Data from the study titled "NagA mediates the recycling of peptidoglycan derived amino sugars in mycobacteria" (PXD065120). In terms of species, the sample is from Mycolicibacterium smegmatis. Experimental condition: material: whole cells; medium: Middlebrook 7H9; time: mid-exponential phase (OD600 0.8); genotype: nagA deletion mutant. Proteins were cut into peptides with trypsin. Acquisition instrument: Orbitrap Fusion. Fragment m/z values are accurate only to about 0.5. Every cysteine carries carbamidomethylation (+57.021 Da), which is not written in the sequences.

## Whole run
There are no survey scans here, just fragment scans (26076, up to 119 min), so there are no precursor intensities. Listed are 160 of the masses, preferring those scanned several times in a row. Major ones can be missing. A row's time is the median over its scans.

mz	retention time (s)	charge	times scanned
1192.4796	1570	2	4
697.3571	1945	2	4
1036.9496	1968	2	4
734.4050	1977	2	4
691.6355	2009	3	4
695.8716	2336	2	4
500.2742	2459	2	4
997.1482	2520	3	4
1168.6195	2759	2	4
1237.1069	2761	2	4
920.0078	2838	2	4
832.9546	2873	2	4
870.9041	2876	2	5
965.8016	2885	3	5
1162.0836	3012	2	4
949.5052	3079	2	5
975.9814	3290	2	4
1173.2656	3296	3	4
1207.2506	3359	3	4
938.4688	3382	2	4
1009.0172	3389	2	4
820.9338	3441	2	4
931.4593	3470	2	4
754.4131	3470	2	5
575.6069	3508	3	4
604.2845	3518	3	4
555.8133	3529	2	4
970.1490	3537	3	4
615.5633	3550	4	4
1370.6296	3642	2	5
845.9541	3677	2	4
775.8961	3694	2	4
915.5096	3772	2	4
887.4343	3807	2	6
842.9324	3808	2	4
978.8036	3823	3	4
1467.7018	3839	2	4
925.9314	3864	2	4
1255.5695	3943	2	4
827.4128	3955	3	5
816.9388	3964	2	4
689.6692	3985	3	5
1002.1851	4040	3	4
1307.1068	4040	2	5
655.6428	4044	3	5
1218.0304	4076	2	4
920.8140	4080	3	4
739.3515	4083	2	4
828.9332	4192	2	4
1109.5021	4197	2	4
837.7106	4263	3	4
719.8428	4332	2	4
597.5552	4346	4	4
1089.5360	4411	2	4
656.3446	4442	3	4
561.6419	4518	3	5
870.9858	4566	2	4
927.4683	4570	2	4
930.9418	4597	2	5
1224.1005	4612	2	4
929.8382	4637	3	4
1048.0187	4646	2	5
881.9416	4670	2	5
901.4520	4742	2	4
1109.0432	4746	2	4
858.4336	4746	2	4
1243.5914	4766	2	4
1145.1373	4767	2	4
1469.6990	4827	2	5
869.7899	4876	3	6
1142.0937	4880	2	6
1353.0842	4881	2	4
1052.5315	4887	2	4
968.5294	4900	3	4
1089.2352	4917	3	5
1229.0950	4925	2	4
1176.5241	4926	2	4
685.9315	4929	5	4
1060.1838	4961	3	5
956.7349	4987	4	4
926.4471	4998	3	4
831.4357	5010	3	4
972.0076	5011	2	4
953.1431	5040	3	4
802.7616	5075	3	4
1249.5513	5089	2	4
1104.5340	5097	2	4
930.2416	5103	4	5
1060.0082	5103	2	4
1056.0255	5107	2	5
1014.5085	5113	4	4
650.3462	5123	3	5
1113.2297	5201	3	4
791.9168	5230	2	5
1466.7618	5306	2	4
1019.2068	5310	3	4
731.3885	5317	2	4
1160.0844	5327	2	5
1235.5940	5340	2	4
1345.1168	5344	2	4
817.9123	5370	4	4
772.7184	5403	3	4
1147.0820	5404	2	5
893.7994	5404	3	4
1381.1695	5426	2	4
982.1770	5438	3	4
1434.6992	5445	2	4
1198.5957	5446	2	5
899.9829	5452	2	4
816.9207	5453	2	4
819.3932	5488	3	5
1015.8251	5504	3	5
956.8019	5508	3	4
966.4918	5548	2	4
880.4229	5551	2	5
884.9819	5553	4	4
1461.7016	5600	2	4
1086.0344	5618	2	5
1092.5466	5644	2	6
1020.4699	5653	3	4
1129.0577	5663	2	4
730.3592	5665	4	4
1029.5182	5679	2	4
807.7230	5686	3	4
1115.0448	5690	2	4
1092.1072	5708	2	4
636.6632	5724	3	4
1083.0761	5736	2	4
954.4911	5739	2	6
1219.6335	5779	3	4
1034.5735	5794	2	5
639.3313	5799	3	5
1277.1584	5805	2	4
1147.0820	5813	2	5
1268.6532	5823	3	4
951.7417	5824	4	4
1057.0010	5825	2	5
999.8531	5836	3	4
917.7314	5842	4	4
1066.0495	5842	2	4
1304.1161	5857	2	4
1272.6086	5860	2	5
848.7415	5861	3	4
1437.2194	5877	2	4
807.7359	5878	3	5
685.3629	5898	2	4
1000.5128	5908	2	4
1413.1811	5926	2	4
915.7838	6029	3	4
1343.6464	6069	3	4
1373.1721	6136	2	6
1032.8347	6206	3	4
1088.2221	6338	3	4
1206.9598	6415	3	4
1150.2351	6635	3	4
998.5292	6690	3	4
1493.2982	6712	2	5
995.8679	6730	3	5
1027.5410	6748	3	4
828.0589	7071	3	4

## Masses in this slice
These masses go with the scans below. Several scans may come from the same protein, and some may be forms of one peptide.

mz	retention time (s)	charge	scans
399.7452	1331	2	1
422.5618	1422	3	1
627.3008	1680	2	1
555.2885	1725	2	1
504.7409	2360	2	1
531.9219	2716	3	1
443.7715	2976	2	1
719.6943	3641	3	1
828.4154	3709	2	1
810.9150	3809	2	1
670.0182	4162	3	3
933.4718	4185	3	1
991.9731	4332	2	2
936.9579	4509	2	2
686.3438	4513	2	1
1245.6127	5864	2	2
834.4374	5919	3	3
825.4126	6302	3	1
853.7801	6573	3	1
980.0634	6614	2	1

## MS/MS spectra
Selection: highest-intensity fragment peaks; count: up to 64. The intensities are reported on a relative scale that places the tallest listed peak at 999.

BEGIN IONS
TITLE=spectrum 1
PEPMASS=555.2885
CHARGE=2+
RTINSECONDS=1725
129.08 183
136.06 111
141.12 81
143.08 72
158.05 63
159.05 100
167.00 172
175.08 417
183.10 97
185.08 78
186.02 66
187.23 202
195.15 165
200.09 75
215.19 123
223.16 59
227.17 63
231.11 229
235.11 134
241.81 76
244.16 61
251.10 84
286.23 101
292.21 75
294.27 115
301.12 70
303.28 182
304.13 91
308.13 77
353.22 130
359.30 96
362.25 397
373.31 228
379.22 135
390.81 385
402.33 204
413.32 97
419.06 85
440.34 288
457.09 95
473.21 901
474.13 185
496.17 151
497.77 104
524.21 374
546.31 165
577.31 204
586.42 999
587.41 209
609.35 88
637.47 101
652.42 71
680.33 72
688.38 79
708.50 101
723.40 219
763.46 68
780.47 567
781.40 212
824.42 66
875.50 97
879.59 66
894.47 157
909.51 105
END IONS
Annotation: y1 +R at 175.08; y3 +GA at 303.28; y4 +V at 402.33; y5 +A at 473.21; y6 +L at 586.42; y7 +H at 723.40; y7^2 at 362.25; y8 +G at 780.47; y8^2 at 390.81; y9 +V at 879.59; y9^2 at 440.34; y10^2 +D at 497.77; b2 +DD at 231.11; b5 +VGH at 524.21; b7 +LA at 708.50; y1-NH3 at 158.05; y8-NH3 at 763.46; a6 at 609.35; a7 at 680.33; parent-H2O^2 at 546.31; y5 M+1 at 474.13; y6 M+1 at 587.41; y8 M+1 at 781.40
Top hit: DDVGHLAVGAR
Probability: 99%

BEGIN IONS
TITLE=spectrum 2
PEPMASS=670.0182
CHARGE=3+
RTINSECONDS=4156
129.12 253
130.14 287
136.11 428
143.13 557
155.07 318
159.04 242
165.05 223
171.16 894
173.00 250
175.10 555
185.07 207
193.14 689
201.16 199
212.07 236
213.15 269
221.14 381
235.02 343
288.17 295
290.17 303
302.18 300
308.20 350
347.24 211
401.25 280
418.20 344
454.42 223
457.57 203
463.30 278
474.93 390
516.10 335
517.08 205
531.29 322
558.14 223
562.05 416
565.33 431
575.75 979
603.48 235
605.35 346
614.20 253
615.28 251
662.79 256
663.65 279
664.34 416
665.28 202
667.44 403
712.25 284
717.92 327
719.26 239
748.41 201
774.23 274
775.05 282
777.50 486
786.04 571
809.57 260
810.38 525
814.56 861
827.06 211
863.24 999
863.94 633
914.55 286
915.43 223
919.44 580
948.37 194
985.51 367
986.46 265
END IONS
Annotation: y1 +R at 175.10; y2 +D at 290.17; y3 +G at 347.24; y4 +A at 418.20; y5 +F at 565.33; y6 +V at 664.34; y7 +L at 777.50; y8 +H at 914.55; y9 +A at 985.51; y10^2 +H at 562.05; y11^2 +S at 605.35; y12^2 +D at 662.79; y13^2 +V at 712.25; y14^2 +F at 786.04; y15^2 +G at 814.56; y16^2 +P at 863.24; y16^3 at 575.75; y17^2 +I at 919.44; b2 +AV at 171.16; b15^3 at 531.29; a2 at 143.13; y6 M+1 at 665.28; y9 M+1 at 986.46
Top hit: AVIPGFVDSHAHLVFAGDR
Probability: 99%

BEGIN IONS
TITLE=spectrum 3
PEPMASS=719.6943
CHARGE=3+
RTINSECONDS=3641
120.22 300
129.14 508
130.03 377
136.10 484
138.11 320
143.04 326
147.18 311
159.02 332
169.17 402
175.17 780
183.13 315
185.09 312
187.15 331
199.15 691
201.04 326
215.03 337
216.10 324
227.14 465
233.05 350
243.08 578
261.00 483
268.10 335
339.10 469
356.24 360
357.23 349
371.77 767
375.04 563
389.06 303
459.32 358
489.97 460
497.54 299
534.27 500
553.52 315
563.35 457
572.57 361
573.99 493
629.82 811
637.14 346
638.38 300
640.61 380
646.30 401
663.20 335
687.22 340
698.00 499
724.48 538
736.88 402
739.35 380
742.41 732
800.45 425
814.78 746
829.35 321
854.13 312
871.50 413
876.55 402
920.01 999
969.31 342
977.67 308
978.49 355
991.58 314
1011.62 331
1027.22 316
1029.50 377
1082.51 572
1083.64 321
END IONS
Annotation: y1 +R at 175.17; y3 +RQ at 459.32; y6 +PAD at 742.41; y11^2 at 629.82; y12^2 +D at 687.22; y13^2 +V at 736.88; y15^2 +GV at 814.78; y16^2 +L at 871.50; y17^2 +P at 920.01; immonium F at 120.22
Top hit: FGNPLGVVDNSTVDPADRQR
Probability: 99%

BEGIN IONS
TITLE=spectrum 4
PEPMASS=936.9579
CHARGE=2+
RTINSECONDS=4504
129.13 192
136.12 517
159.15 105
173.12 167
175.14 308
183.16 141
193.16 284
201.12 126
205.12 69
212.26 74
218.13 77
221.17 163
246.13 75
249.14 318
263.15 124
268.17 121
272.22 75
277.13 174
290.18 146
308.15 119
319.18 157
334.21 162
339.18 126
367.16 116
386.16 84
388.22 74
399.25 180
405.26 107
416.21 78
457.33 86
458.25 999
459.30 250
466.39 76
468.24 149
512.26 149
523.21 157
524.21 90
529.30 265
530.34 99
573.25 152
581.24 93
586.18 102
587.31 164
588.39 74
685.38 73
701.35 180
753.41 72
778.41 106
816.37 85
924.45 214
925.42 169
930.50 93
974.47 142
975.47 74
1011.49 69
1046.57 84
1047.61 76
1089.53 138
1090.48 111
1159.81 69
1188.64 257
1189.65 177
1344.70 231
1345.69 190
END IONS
Annotation: y1 +R at 175.14; y2 +D at 290.18; y4 +PA at 458.25; y5 +D at 573.25; y9 at 974.47; y10 +D at 1089.53; y11 +V at 1188.64; y13 +GV at 1344.70; b2 +FG at 205.12; b3 +N at 319.18; b4 +P at 416.21; b5 +L at 529.30; b6 +G at 586.18; b7 +V at 685.38; y2-H2O at 272.22; b4-NH3 at 399.25; b5-NH3 at 512.26; a4 at 388.22; y4 M+1 at 459.30; b5 M+1 at 530.34; y9 M+1 at 975.47; y10 M+1 at 1090.48; y11 M+1 at 1189.65; y13 M+1 at 1345.69
Top hit: FGNPLGVVDNSTVDPADR
Probability: 99%

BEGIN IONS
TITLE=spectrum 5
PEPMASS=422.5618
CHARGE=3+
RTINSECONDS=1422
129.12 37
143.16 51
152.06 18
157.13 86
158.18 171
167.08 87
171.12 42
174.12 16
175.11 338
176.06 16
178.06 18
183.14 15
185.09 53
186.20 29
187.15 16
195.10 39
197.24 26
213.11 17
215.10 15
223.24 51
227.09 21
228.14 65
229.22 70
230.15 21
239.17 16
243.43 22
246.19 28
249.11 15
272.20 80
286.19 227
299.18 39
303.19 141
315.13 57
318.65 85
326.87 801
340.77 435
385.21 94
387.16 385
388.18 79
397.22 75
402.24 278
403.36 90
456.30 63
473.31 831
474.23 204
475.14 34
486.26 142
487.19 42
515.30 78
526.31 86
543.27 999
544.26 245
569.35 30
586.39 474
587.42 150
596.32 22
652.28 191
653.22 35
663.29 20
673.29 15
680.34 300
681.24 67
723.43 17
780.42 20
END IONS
Relative to scan 1, the neutral mass is about 156.10 Da heavier. Recurring here: that scan's y1, y3, y4, y5, y6, y7 and y8. Shifted by that mass: that scan's b2 to 387.16 (b3 here), b5 to 680.34 (b6 here).
Annotation: y1 +R at 175.11; y2 +A at 246.19; y3 +G at 303.19; y4 +V at 402.24; y5 +A at 473.31; y6 +L at 586.39; y7 +H at 723.43; y8 +G at 780.42; b2 +RD at 272.20; b3 +D at 387.16; b4 +V at 486.26; b5 +G at 543.27; b6 +H at 680.34; b6^2 at 340.77; b7^2 +L at 397.22; y1-H2O at 157.13; y1-NH3 at 158.18; y2-NH3 at 229.22; y3-NH3 at 286.19; y4-NH3 at 385.21; y5-NH3 at 456.30; y6-NH3 at 569.35; b5-NH3 at 526.31; a1 at 129.12; a5 at 515.30; y4 M+1 at 403.36; y5 M+1 at 474.23; b4 M+1 at 487.19; b5 M+1 at 544.26; y6 M+1 at 587.42; b6 M+1 at 681.24
Top hit: RDDVGHLAVGAR
Probability: 99%

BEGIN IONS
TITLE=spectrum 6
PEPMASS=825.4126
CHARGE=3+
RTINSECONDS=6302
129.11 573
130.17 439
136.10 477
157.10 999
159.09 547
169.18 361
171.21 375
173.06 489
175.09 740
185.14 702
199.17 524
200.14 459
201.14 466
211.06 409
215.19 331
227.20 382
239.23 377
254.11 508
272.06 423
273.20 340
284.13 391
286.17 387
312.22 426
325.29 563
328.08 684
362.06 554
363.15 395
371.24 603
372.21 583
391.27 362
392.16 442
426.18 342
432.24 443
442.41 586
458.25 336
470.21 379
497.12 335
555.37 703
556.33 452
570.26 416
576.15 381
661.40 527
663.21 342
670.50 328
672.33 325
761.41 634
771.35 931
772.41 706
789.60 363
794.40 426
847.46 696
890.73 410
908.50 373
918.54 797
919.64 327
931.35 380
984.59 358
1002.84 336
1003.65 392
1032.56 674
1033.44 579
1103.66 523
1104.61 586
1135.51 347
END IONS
Annotation: y1 +R at 175.09; y3 +PV at 371.24; y4 +A at 442.41; y5 +I at 555.37; y6 +D at 670.50; y7 +T at 771.35; y8 +F at 918.54; y9 +N at 1032.56; y10 +A at 1103.66; b2 +AL at 185.14; a2 or y1-H2O at 157.10; y8 M+1 at 919.64
Top hit: ALSAPETAAVMDDVANFTDIAPVR
Probability: 90%

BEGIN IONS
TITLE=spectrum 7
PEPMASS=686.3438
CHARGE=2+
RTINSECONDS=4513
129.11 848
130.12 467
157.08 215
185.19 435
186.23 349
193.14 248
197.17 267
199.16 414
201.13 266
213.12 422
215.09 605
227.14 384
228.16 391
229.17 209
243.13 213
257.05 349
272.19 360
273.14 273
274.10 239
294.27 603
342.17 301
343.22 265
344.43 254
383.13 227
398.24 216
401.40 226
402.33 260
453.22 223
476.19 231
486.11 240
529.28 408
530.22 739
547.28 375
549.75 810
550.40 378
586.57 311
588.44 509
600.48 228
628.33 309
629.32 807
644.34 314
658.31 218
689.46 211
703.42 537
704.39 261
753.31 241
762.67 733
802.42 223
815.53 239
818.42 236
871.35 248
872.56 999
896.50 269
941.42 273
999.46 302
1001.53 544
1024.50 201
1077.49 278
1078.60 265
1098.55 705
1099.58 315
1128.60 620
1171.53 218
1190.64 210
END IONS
Annotation: y4 at 402.33; y5 +Q at 530.22; y6 +V at 629.32; y7 +W at 815.53; y8 +G at 872.56; y9 +E at 1001.53; y10 +P at 1098.55; y10^2 at 549.75; b2 +WS at 274.10; y1-H2O at 157.08; y10 M+1 at 1099.58
Top hit: WSPEGWVQVAGR
Probability: 99%

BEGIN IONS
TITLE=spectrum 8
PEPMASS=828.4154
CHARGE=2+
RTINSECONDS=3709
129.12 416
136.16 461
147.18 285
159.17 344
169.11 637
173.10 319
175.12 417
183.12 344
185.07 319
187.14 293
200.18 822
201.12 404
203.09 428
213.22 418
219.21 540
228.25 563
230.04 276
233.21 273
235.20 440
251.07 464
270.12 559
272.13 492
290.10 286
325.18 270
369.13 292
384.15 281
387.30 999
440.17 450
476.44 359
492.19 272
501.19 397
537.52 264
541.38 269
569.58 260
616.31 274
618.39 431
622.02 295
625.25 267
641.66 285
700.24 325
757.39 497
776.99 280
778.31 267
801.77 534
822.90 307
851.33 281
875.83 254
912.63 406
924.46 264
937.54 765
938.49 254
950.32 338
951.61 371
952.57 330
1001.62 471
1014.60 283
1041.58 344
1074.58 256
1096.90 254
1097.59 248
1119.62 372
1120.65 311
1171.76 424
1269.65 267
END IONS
Annotation: y2 +TV at 219.21; y3 +A at 290.10; y4 +P at 387.30; b13 at 1269.65; y4-H2O at 369.13; y7-H2O at 625.25; b9-H2O at 924.46
Top hit: LDVQANTAEAANAPATV
Probability: 90%

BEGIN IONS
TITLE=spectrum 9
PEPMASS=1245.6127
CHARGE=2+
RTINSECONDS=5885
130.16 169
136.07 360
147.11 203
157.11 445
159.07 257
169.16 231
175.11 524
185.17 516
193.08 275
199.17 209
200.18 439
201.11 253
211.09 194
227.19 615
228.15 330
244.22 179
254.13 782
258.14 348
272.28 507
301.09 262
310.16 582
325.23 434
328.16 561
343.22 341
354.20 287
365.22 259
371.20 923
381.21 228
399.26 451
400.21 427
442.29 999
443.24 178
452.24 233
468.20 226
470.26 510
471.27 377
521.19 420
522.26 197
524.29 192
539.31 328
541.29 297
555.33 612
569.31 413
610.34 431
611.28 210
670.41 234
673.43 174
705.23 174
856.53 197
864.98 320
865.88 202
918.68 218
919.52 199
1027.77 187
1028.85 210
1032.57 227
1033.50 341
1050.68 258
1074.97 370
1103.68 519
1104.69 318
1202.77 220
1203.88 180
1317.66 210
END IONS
Relative to scan 6, the neutral mass is about 15.99 Da heavier. Recurring here: that scan's b2, y1, y3, y4, y5, y8, y9 and y10.
Annotation: y1 +R at 175.11; y3 +PV at 371.20; y4 +A at 442.29; y5 +I at 555.33; y8 +FTD at 918.68; y9 +N at 1032.57; y10 +A at 1103.68; y11 +V at 1202.77; y12 +D at 1317.66; b2 +AL at 185.17; b3 +S at 272.28; b4 +A at 343.22; b6 +PE at 569.31; y3-NH3 at 354.20; b3-H2O at 254.13; b4-H2O at 325.23; a2 at 157.11; a3 at 244.22; a6 at 541.29; y6 or b7 at 670.41; y4 M+1 at 443.24; y10 M+1 at 1104.69; y11 M+1 at 1203.88
Top hit: ALSAPETAAVM(+15.99)DDVANFTDIAPVR
Probability: 99%

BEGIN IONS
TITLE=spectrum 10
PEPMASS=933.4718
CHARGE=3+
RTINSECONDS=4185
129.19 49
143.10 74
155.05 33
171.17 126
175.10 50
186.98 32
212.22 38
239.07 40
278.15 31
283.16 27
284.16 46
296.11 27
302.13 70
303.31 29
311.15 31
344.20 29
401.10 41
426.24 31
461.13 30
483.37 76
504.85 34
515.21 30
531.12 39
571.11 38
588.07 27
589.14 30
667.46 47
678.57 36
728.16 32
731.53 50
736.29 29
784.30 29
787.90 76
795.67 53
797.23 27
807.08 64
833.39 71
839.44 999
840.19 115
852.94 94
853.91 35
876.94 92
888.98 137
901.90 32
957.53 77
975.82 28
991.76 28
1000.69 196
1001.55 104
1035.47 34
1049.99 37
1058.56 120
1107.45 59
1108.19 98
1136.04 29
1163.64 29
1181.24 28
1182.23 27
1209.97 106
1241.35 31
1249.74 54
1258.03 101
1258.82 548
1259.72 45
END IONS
Relative to scan 2, this peptide measures about 790.36 Da heavier. The peaks in common include scan 2's b2 and y1. Shifted by that mass, divided by the ion's charge: that scan's y11^2 to 1000.69 (y18^2 here), y13^2 to 1107.45 (y20^2 here), y14^2 to 1181.24 (y21^2 here), y15^2 to 1209.97 (y22^2 here), y16^2 to 1258.03 (y23^2 here).
Annotation: y1 +R at 175.10; y14^2 at 784.30; y15^2 +H at 852.94; y18^2 +SHA at 1000.69; y20^2 +VD at 1107.45; y21^2 +F at 1181.24; y22^2 +G at 1209.97; y23^2 +P at 1258.03; y23^3 at 839.44; y24^3 +I at 876.94; b2 +AV at 171.17; b3 +I at 284.16; a2 at 143.10
Top hit: AVIPGFVDSHAHLVFAGDRSEEFAAR
Probability: 99%

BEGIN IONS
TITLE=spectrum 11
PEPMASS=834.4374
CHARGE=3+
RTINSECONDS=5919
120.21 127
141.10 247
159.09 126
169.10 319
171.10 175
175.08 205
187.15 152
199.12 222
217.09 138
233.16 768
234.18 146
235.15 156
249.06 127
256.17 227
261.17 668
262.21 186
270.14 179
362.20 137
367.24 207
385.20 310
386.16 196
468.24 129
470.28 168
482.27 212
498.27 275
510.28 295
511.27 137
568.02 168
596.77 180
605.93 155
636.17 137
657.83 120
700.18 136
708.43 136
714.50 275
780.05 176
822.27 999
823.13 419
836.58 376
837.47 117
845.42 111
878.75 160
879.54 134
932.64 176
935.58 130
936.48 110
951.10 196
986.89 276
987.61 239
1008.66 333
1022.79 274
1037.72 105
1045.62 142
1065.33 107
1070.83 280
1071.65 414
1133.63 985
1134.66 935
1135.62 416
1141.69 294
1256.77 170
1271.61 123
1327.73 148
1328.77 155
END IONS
Annotation: y1 +R at 175.08; y5 at 708.43; y7 +GA at 836.58; y8 +V at 935.58; y8^2 at 468.24; y10 +PT at 1133.63; y11^2 +H at 636.17; y12 +G at 1327.73; y13^2 +A at 700.18; y15^2 +PF at 822.27; y16^2 +L at 878.75; y18^2 +SE at 986.89; y20^2 +PA at 1070.83; b2 +IF at 261.17; b3 +T at 362.20; y2-H2O at 270.14; a2 at 233.16; immonium F at 120.21; immonium W at 159.09; y7 M+1 at 837.47; y12 M+1 at 1328.77
Top hit: IFTPASELPFAGHPTVGAAWYLR
Probability: 99%

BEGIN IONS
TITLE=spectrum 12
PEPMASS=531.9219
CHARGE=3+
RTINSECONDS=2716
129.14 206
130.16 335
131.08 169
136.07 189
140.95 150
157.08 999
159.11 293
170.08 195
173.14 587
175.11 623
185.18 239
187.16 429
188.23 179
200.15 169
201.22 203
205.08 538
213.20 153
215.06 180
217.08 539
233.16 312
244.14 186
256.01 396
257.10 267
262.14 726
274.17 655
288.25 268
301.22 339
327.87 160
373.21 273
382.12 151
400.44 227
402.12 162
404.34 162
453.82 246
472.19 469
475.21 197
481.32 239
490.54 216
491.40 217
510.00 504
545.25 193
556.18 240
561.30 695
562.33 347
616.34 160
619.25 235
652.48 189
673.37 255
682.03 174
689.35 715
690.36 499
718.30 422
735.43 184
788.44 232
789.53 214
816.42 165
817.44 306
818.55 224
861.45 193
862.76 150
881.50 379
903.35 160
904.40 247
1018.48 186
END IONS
Annotation: y1 +R at 175.11; y2 +S at 262.14; y6 at 619.25; y7 +V at 718.30; y8 +Y at 881.50; y9 +H at 1018.48; y9^2 at 510.00; b2 +TM at 233.16; y1-H2O at 157.08; y2-H2O at 244.14; y5-NH3 at 545.25; b2-H2O at 215.06; a2 at 205.08; immonium Y at 136.07
Top hit: TMMLVHYVGNADSR
Probability: 99%

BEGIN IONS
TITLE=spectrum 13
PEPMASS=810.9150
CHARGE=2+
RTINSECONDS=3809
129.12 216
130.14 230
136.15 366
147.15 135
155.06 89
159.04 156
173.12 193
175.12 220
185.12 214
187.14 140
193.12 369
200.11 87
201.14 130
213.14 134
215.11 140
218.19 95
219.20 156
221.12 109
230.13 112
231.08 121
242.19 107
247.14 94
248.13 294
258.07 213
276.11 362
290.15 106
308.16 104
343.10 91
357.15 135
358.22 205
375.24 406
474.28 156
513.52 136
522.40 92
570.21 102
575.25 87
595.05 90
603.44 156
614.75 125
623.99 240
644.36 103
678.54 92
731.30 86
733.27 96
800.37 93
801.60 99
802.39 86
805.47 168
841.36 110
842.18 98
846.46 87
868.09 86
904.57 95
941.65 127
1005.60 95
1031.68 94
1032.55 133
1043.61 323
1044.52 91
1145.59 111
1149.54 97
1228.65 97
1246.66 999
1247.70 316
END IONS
Annotation: y1 +R at 175.12; y4 +VLS at 474.28; y5 +E at 603.44; y7 +SD at 805.47; y8 +V at 904.57; y9 +T at 1005.60; y11 +GS at 1149.54; y12 +P at 1246.66; y12^2 at 623.99; b2 +QF at 276.11; b2-H2O at 258.07; a2 at 248.13; b3-H2O or y3-H2O at 357.15; b3-NH3 or y3-NH3 at 358.22; y3 or b3 at 375.24; b12-H2O or y12-H2O at 1228.65; y12 M+1 at 1247.70
Top hit: QFVPGSTVSDEVLSR
Probability: 99%

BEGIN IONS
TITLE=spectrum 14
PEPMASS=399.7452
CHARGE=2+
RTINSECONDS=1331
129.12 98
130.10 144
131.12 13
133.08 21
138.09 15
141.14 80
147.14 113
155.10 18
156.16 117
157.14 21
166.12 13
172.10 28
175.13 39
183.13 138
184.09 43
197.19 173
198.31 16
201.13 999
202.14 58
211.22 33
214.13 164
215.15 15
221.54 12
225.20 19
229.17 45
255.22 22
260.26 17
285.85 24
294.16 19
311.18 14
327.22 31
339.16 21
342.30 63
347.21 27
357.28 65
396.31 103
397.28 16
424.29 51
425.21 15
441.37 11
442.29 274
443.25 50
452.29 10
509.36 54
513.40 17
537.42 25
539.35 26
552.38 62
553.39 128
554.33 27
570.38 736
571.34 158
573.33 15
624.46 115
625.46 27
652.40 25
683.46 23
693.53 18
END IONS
Annotation: y1 +K at 147.14; y2 +I at 260.26; y3 +P at 357.28; y5 +GR at 570.38; y5^2 at 285.85; y6 +I at 683.46; y6^2 at 342.30; b2 +DI at 229.17; b4 +GR at 442.29; b5 +P at 539.35; b6 +I at 652.40; y1-H2O at 129.12; y1-NH3 at 130.10; y5-H2O at 552.38; y5-NH3 at 553.39; b2-H2O at 211.22; b4-H2O at 424.29; a2 at 201.13; b4 M+1 at 443.25; y5-NH3 M+1 at 554.33; y5 M+1 at 571.34
Top hit: DIGRPIK
Probability: 99%

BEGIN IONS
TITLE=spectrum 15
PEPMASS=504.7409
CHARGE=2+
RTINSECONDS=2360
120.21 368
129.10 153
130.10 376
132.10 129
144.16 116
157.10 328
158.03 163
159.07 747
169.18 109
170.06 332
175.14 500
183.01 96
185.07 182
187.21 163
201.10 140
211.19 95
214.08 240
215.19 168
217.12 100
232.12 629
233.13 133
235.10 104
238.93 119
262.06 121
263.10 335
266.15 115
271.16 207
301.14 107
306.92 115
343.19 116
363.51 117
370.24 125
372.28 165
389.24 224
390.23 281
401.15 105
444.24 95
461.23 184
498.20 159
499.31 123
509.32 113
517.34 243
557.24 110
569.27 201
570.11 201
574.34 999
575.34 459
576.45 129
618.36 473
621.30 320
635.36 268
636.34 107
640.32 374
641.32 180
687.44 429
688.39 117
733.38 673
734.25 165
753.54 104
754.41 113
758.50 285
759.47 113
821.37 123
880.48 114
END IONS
Annotation: y1 +R at 175.14; y2 +S at 262.06; y3 +Q at 390.23; y5 +LD at 618.36; y6 +D at 733.38; y7 +F at 880.48; b2 +GA at 129.10; y1-H2O at 157.10; immonium F at 120.21; y6 M+1 at 734.25
Top hit: GAFDLDQSR
Probability: 99%

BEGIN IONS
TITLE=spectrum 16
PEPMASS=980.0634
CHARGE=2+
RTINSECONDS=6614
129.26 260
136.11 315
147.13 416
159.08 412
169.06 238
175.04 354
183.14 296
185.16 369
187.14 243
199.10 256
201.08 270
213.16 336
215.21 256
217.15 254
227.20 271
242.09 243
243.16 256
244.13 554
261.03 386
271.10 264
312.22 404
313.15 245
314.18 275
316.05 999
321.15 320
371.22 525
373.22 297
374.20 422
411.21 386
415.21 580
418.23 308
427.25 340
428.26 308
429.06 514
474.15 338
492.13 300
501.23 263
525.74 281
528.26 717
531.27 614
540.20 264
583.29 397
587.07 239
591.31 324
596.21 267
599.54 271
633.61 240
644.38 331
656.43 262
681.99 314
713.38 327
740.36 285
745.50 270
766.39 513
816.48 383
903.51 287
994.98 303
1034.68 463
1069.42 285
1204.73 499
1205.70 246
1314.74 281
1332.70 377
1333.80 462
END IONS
Annotation: y1 +K at 147.13; y3 +LI at 373.22; y4 +T at 474.15; y5 +G at 531.27; y6 +L at 644.38; y7 +T at 745.50; y8 +A at 816.48; y9 +S at 903.51; y10 +M at 1034.68; y12 +GI at 1204.73; y14 +GA at 1332.70; b2 +TD at 217.15; b3 +V at 316.05; b4 +V at 415.21; b5 +L at 528.26; y2-H2O at 242.09; y2-NH3 at 243.16; y14-H2O at 1314.74; b2-H2O at 199.10; a7 at 656.43; y12 M+1 at 1205.70
Top hit: TDVVLVGAGIMSATLGTLIK
Probability: 99%

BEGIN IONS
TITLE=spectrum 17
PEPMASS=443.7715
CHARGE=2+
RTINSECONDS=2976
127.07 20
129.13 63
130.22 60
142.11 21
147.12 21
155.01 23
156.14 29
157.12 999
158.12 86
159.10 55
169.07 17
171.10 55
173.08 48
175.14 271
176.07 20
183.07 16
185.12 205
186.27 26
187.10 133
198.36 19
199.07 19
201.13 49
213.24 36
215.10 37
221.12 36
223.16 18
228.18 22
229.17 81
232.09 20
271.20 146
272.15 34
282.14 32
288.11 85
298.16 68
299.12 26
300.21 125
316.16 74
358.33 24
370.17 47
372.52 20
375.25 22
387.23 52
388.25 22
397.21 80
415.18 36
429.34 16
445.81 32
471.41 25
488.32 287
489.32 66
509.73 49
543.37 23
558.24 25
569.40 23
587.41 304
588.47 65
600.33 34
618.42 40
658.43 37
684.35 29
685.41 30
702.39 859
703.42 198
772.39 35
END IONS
Annotation: y1 +R at 175.14; y2 +L at 288.11; y3 +V at 387.23; y4 +T at 488.32; y5 +V at 587.41; y6 +D at 702.39; b2 +AI at 185.12; b3 +D at 300.21; y2-NH3 at 271.20; y5-H2O at 569.40; y6-NH3 at 685.41; b3-H2O at 282.14; a2 or y1-H2O at 157.12; y4 M+1 at 489.32; y5 M+1 at 588.47; y6 M+1 at 703.42
Top hit: AIDVTVLR
Probability: 99%

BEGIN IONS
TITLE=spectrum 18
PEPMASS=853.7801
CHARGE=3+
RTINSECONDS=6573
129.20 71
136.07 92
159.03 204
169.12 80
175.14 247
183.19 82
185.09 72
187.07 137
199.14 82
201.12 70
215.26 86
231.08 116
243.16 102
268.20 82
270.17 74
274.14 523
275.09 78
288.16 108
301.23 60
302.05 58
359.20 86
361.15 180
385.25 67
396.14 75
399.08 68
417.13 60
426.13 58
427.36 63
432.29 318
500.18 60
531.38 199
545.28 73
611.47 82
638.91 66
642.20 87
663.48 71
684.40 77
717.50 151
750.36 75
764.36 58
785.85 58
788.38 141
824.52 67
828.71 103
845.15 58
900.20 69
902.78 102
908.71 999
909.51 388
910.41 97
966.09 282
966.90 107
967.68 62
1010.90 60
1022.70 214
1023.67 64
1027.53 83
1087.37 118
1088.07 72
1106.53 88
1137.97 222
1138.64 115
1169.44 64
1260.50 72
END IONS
Annotation: y1 +R at 175.14; y2 +L at 288.16; y3 +A at 359.20; y14^2 at 785.85; y19^2 at 1106.53; b2 +SL at 201.12; b6^2 at 361.15; b12^2 at 717.50; y2-H2O at 270.17; b2-H2O at 183.19
Top hit: SLFNVCMHPFLSGRPGRMLALR
Probability: 90%

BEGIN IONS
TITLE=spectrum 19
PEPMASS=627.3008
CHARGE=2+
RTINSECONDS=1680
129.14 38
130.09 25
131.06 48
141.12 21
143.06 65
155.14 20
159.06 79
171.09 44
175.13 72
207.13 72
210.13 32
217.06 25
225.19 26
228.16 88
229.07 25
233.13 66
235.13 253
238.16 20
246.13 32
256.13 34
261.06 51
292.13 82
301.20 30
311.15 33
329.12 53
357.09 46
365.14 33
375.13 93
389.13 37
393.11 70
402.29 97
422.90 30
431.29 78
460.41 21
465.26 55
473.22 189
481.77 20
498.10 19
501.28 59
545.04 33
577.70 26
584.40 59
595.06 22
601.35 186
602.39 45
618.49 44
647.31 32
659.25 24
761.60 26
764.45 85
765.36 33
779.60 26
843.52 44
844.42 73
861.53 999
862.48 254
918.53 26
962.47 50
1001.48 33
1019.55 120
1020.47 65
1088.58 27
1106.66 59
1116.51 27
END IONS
Annotation: y1 +R at 175.13; y4 +GGI at 402.29; y5 +A at 473.22; y6 +Q at 601.35; y6^2 at 301.20; y7 +Y at 764.45; y8 +P at 861.53; y8^2 at 431.29; y9 +T at 962.47; y10 +G at 1019.55; y11 +S at 1106.66; b2 +M(+15.99)S at 235.13; b3 +G at 292.13; b4 +T at 393.11; y6-NH3 at 584.40; y8-H2O at 843.52; y8-NH3 at 844.42; y10-H2O at 1001.48; y11-H2O at 1088.58; b2-H2O at 217.06; b4-H2O at 375.13; a2 at 207.13; a4 at 365.14; y6 M+1 at 602.39; y7 M+1 at 765.36; y8 M+1 at 862.48; y10 M+1 at 1020.47
Top hit: M(+15.99)SGTPYQAGGIR
Probability: 99%

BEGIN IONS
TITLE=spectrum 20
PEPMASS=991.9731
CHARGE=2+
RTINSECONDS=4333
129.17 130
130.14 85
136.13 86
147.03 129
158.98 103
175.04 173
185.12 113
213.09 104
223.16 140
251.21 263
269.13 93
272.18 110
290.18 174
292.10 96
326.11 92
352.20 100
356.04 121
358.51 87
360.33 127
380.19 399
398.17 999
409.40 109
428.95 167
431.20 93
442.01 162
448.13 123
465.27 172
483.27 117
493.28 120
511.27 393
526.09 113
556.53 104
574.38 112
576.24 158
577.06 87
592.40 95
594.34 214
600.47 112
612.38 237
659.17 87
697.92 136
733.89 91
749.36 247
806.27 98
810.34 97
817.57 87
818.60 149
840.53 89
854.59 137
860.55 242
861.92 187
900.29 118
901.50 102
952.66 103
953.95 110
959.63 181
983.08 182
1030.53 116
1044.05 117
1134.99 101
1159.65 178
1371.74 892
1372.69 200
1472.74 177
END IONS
Annotation: y1 +R at 175.04; y4 +GGA at 360.33; y5 +A at 431.20; y9 at 860.55; y10 +V at 959.63; y11 +A at 1030.53; y12 +E at 1159.65; y14 +PD at 1371.74; y15 +T at 1472.74; y17^2 +HL at 861.92; b3 +EMH at 398.17; b4 +L at 511.27; b5 +T at 612.38; b3-H2O at 380.19; b4-H2O at 493.28; b5-H2O at 594.34; a4 at 483.27; parent-H2O^2 at 983.08; y14 M+1 at 1372.69
Top hit: EMHLTPDEAVWAATAGGAR
Probability: 99%

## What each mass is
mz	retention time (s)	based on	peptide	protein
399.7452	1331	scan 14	DIGRPIK	Thymidylate synthase (A0QVY9)
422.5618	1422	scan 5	RDDVGHLAVGAR	hutI
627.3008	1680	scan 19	M(+15.99)SGTPYQAGGIR	hutI
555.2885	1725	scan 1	DDVGHLAVGAR	hutI
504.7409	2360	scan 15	GAFDLDQSR	hutI
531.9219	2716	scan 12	TMMLVHYVGNADSR	Ethyl tert-butyl ether degradation EthD (A0QWI4)
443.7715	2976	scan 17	AIDVTVLR	Thymidylate synthase (A0QVY9)
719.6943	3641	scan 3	FGNPLGVVDNSTVDPADRQR	Thymidylate synthase (A0QVY9)
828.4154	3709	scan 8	LDVQANTAEAANAPATV	mqo
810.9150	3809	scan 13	QFVPGSTVSDEVLSR	bluB
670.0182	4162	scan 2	AVIPGFVDSHAHLVFAGDR	hutI
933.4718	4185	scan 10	AVIPGFVDSHAHLVFAGDRSEEFAAR	hutI
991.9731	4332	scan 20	EMHLTPDEAVWAATAGGAR	hutI
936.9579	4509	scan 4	FGNPLGVVDNSTVDPADR	Thymidylate synthase (A0QVY9)
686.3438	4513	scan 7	WSPEGWVQVAGR	Thymidylate synthase (A0QVY9)
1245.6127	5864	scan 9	ALSAPETAAVM(+15.99)DDVANFTDIAPVR	Ethyl tert-butyl ether degradation EthD (A0QWI4)
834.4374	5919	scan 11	IFTPASELPFAGHPTVGAAWYLR	Thymidylate synthase (A0QVY9)
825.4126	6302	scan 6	ALSAPETAAVMDDVANFTDIAPVR	Ethyl tert-butyl ether degradation EthD (A0QWI4)
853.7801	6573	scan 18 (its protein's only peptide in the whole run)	SLFNVCMHPFLSGRPGRMLALR	Polysaccharide deacetylase (A0QWK1) (rests on one peptide)
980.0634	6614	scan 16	TDVVLVGAGIMSATLGTLIK	mqo

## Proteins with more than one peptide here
- Scans 1, 2, 5, 10, 15, 19 and 20: 7 peptides of Imidazolonepropionase (hutI, A0QRN6). These scans cover residues 61-98, 203-211, 322-340 and 344-355 of its 396 residues.
- Scans 3, 4, 7, 11, 14 and 17: 6 peptides of Thymidylate synthase (MSMEG_2744, A0QVY9). These scans cover residues 2-9, 18-37, 64-93 and 207-218 of its 229 residues.
- Scans 6, 9 and 12: 2 peptides of Ethyl tert-butyl ether degradation EthD (MSMEG_2953, A0QWI4). These scans cover residues 2-15 and 72-95 of its 106 residues.
- Scans 8 and 16: 2 peptides of Probable malate:quinone oxidoreductase (mqo, A0QVL2). These scans cover residues 12-31 and 494-510 of its 510 residues.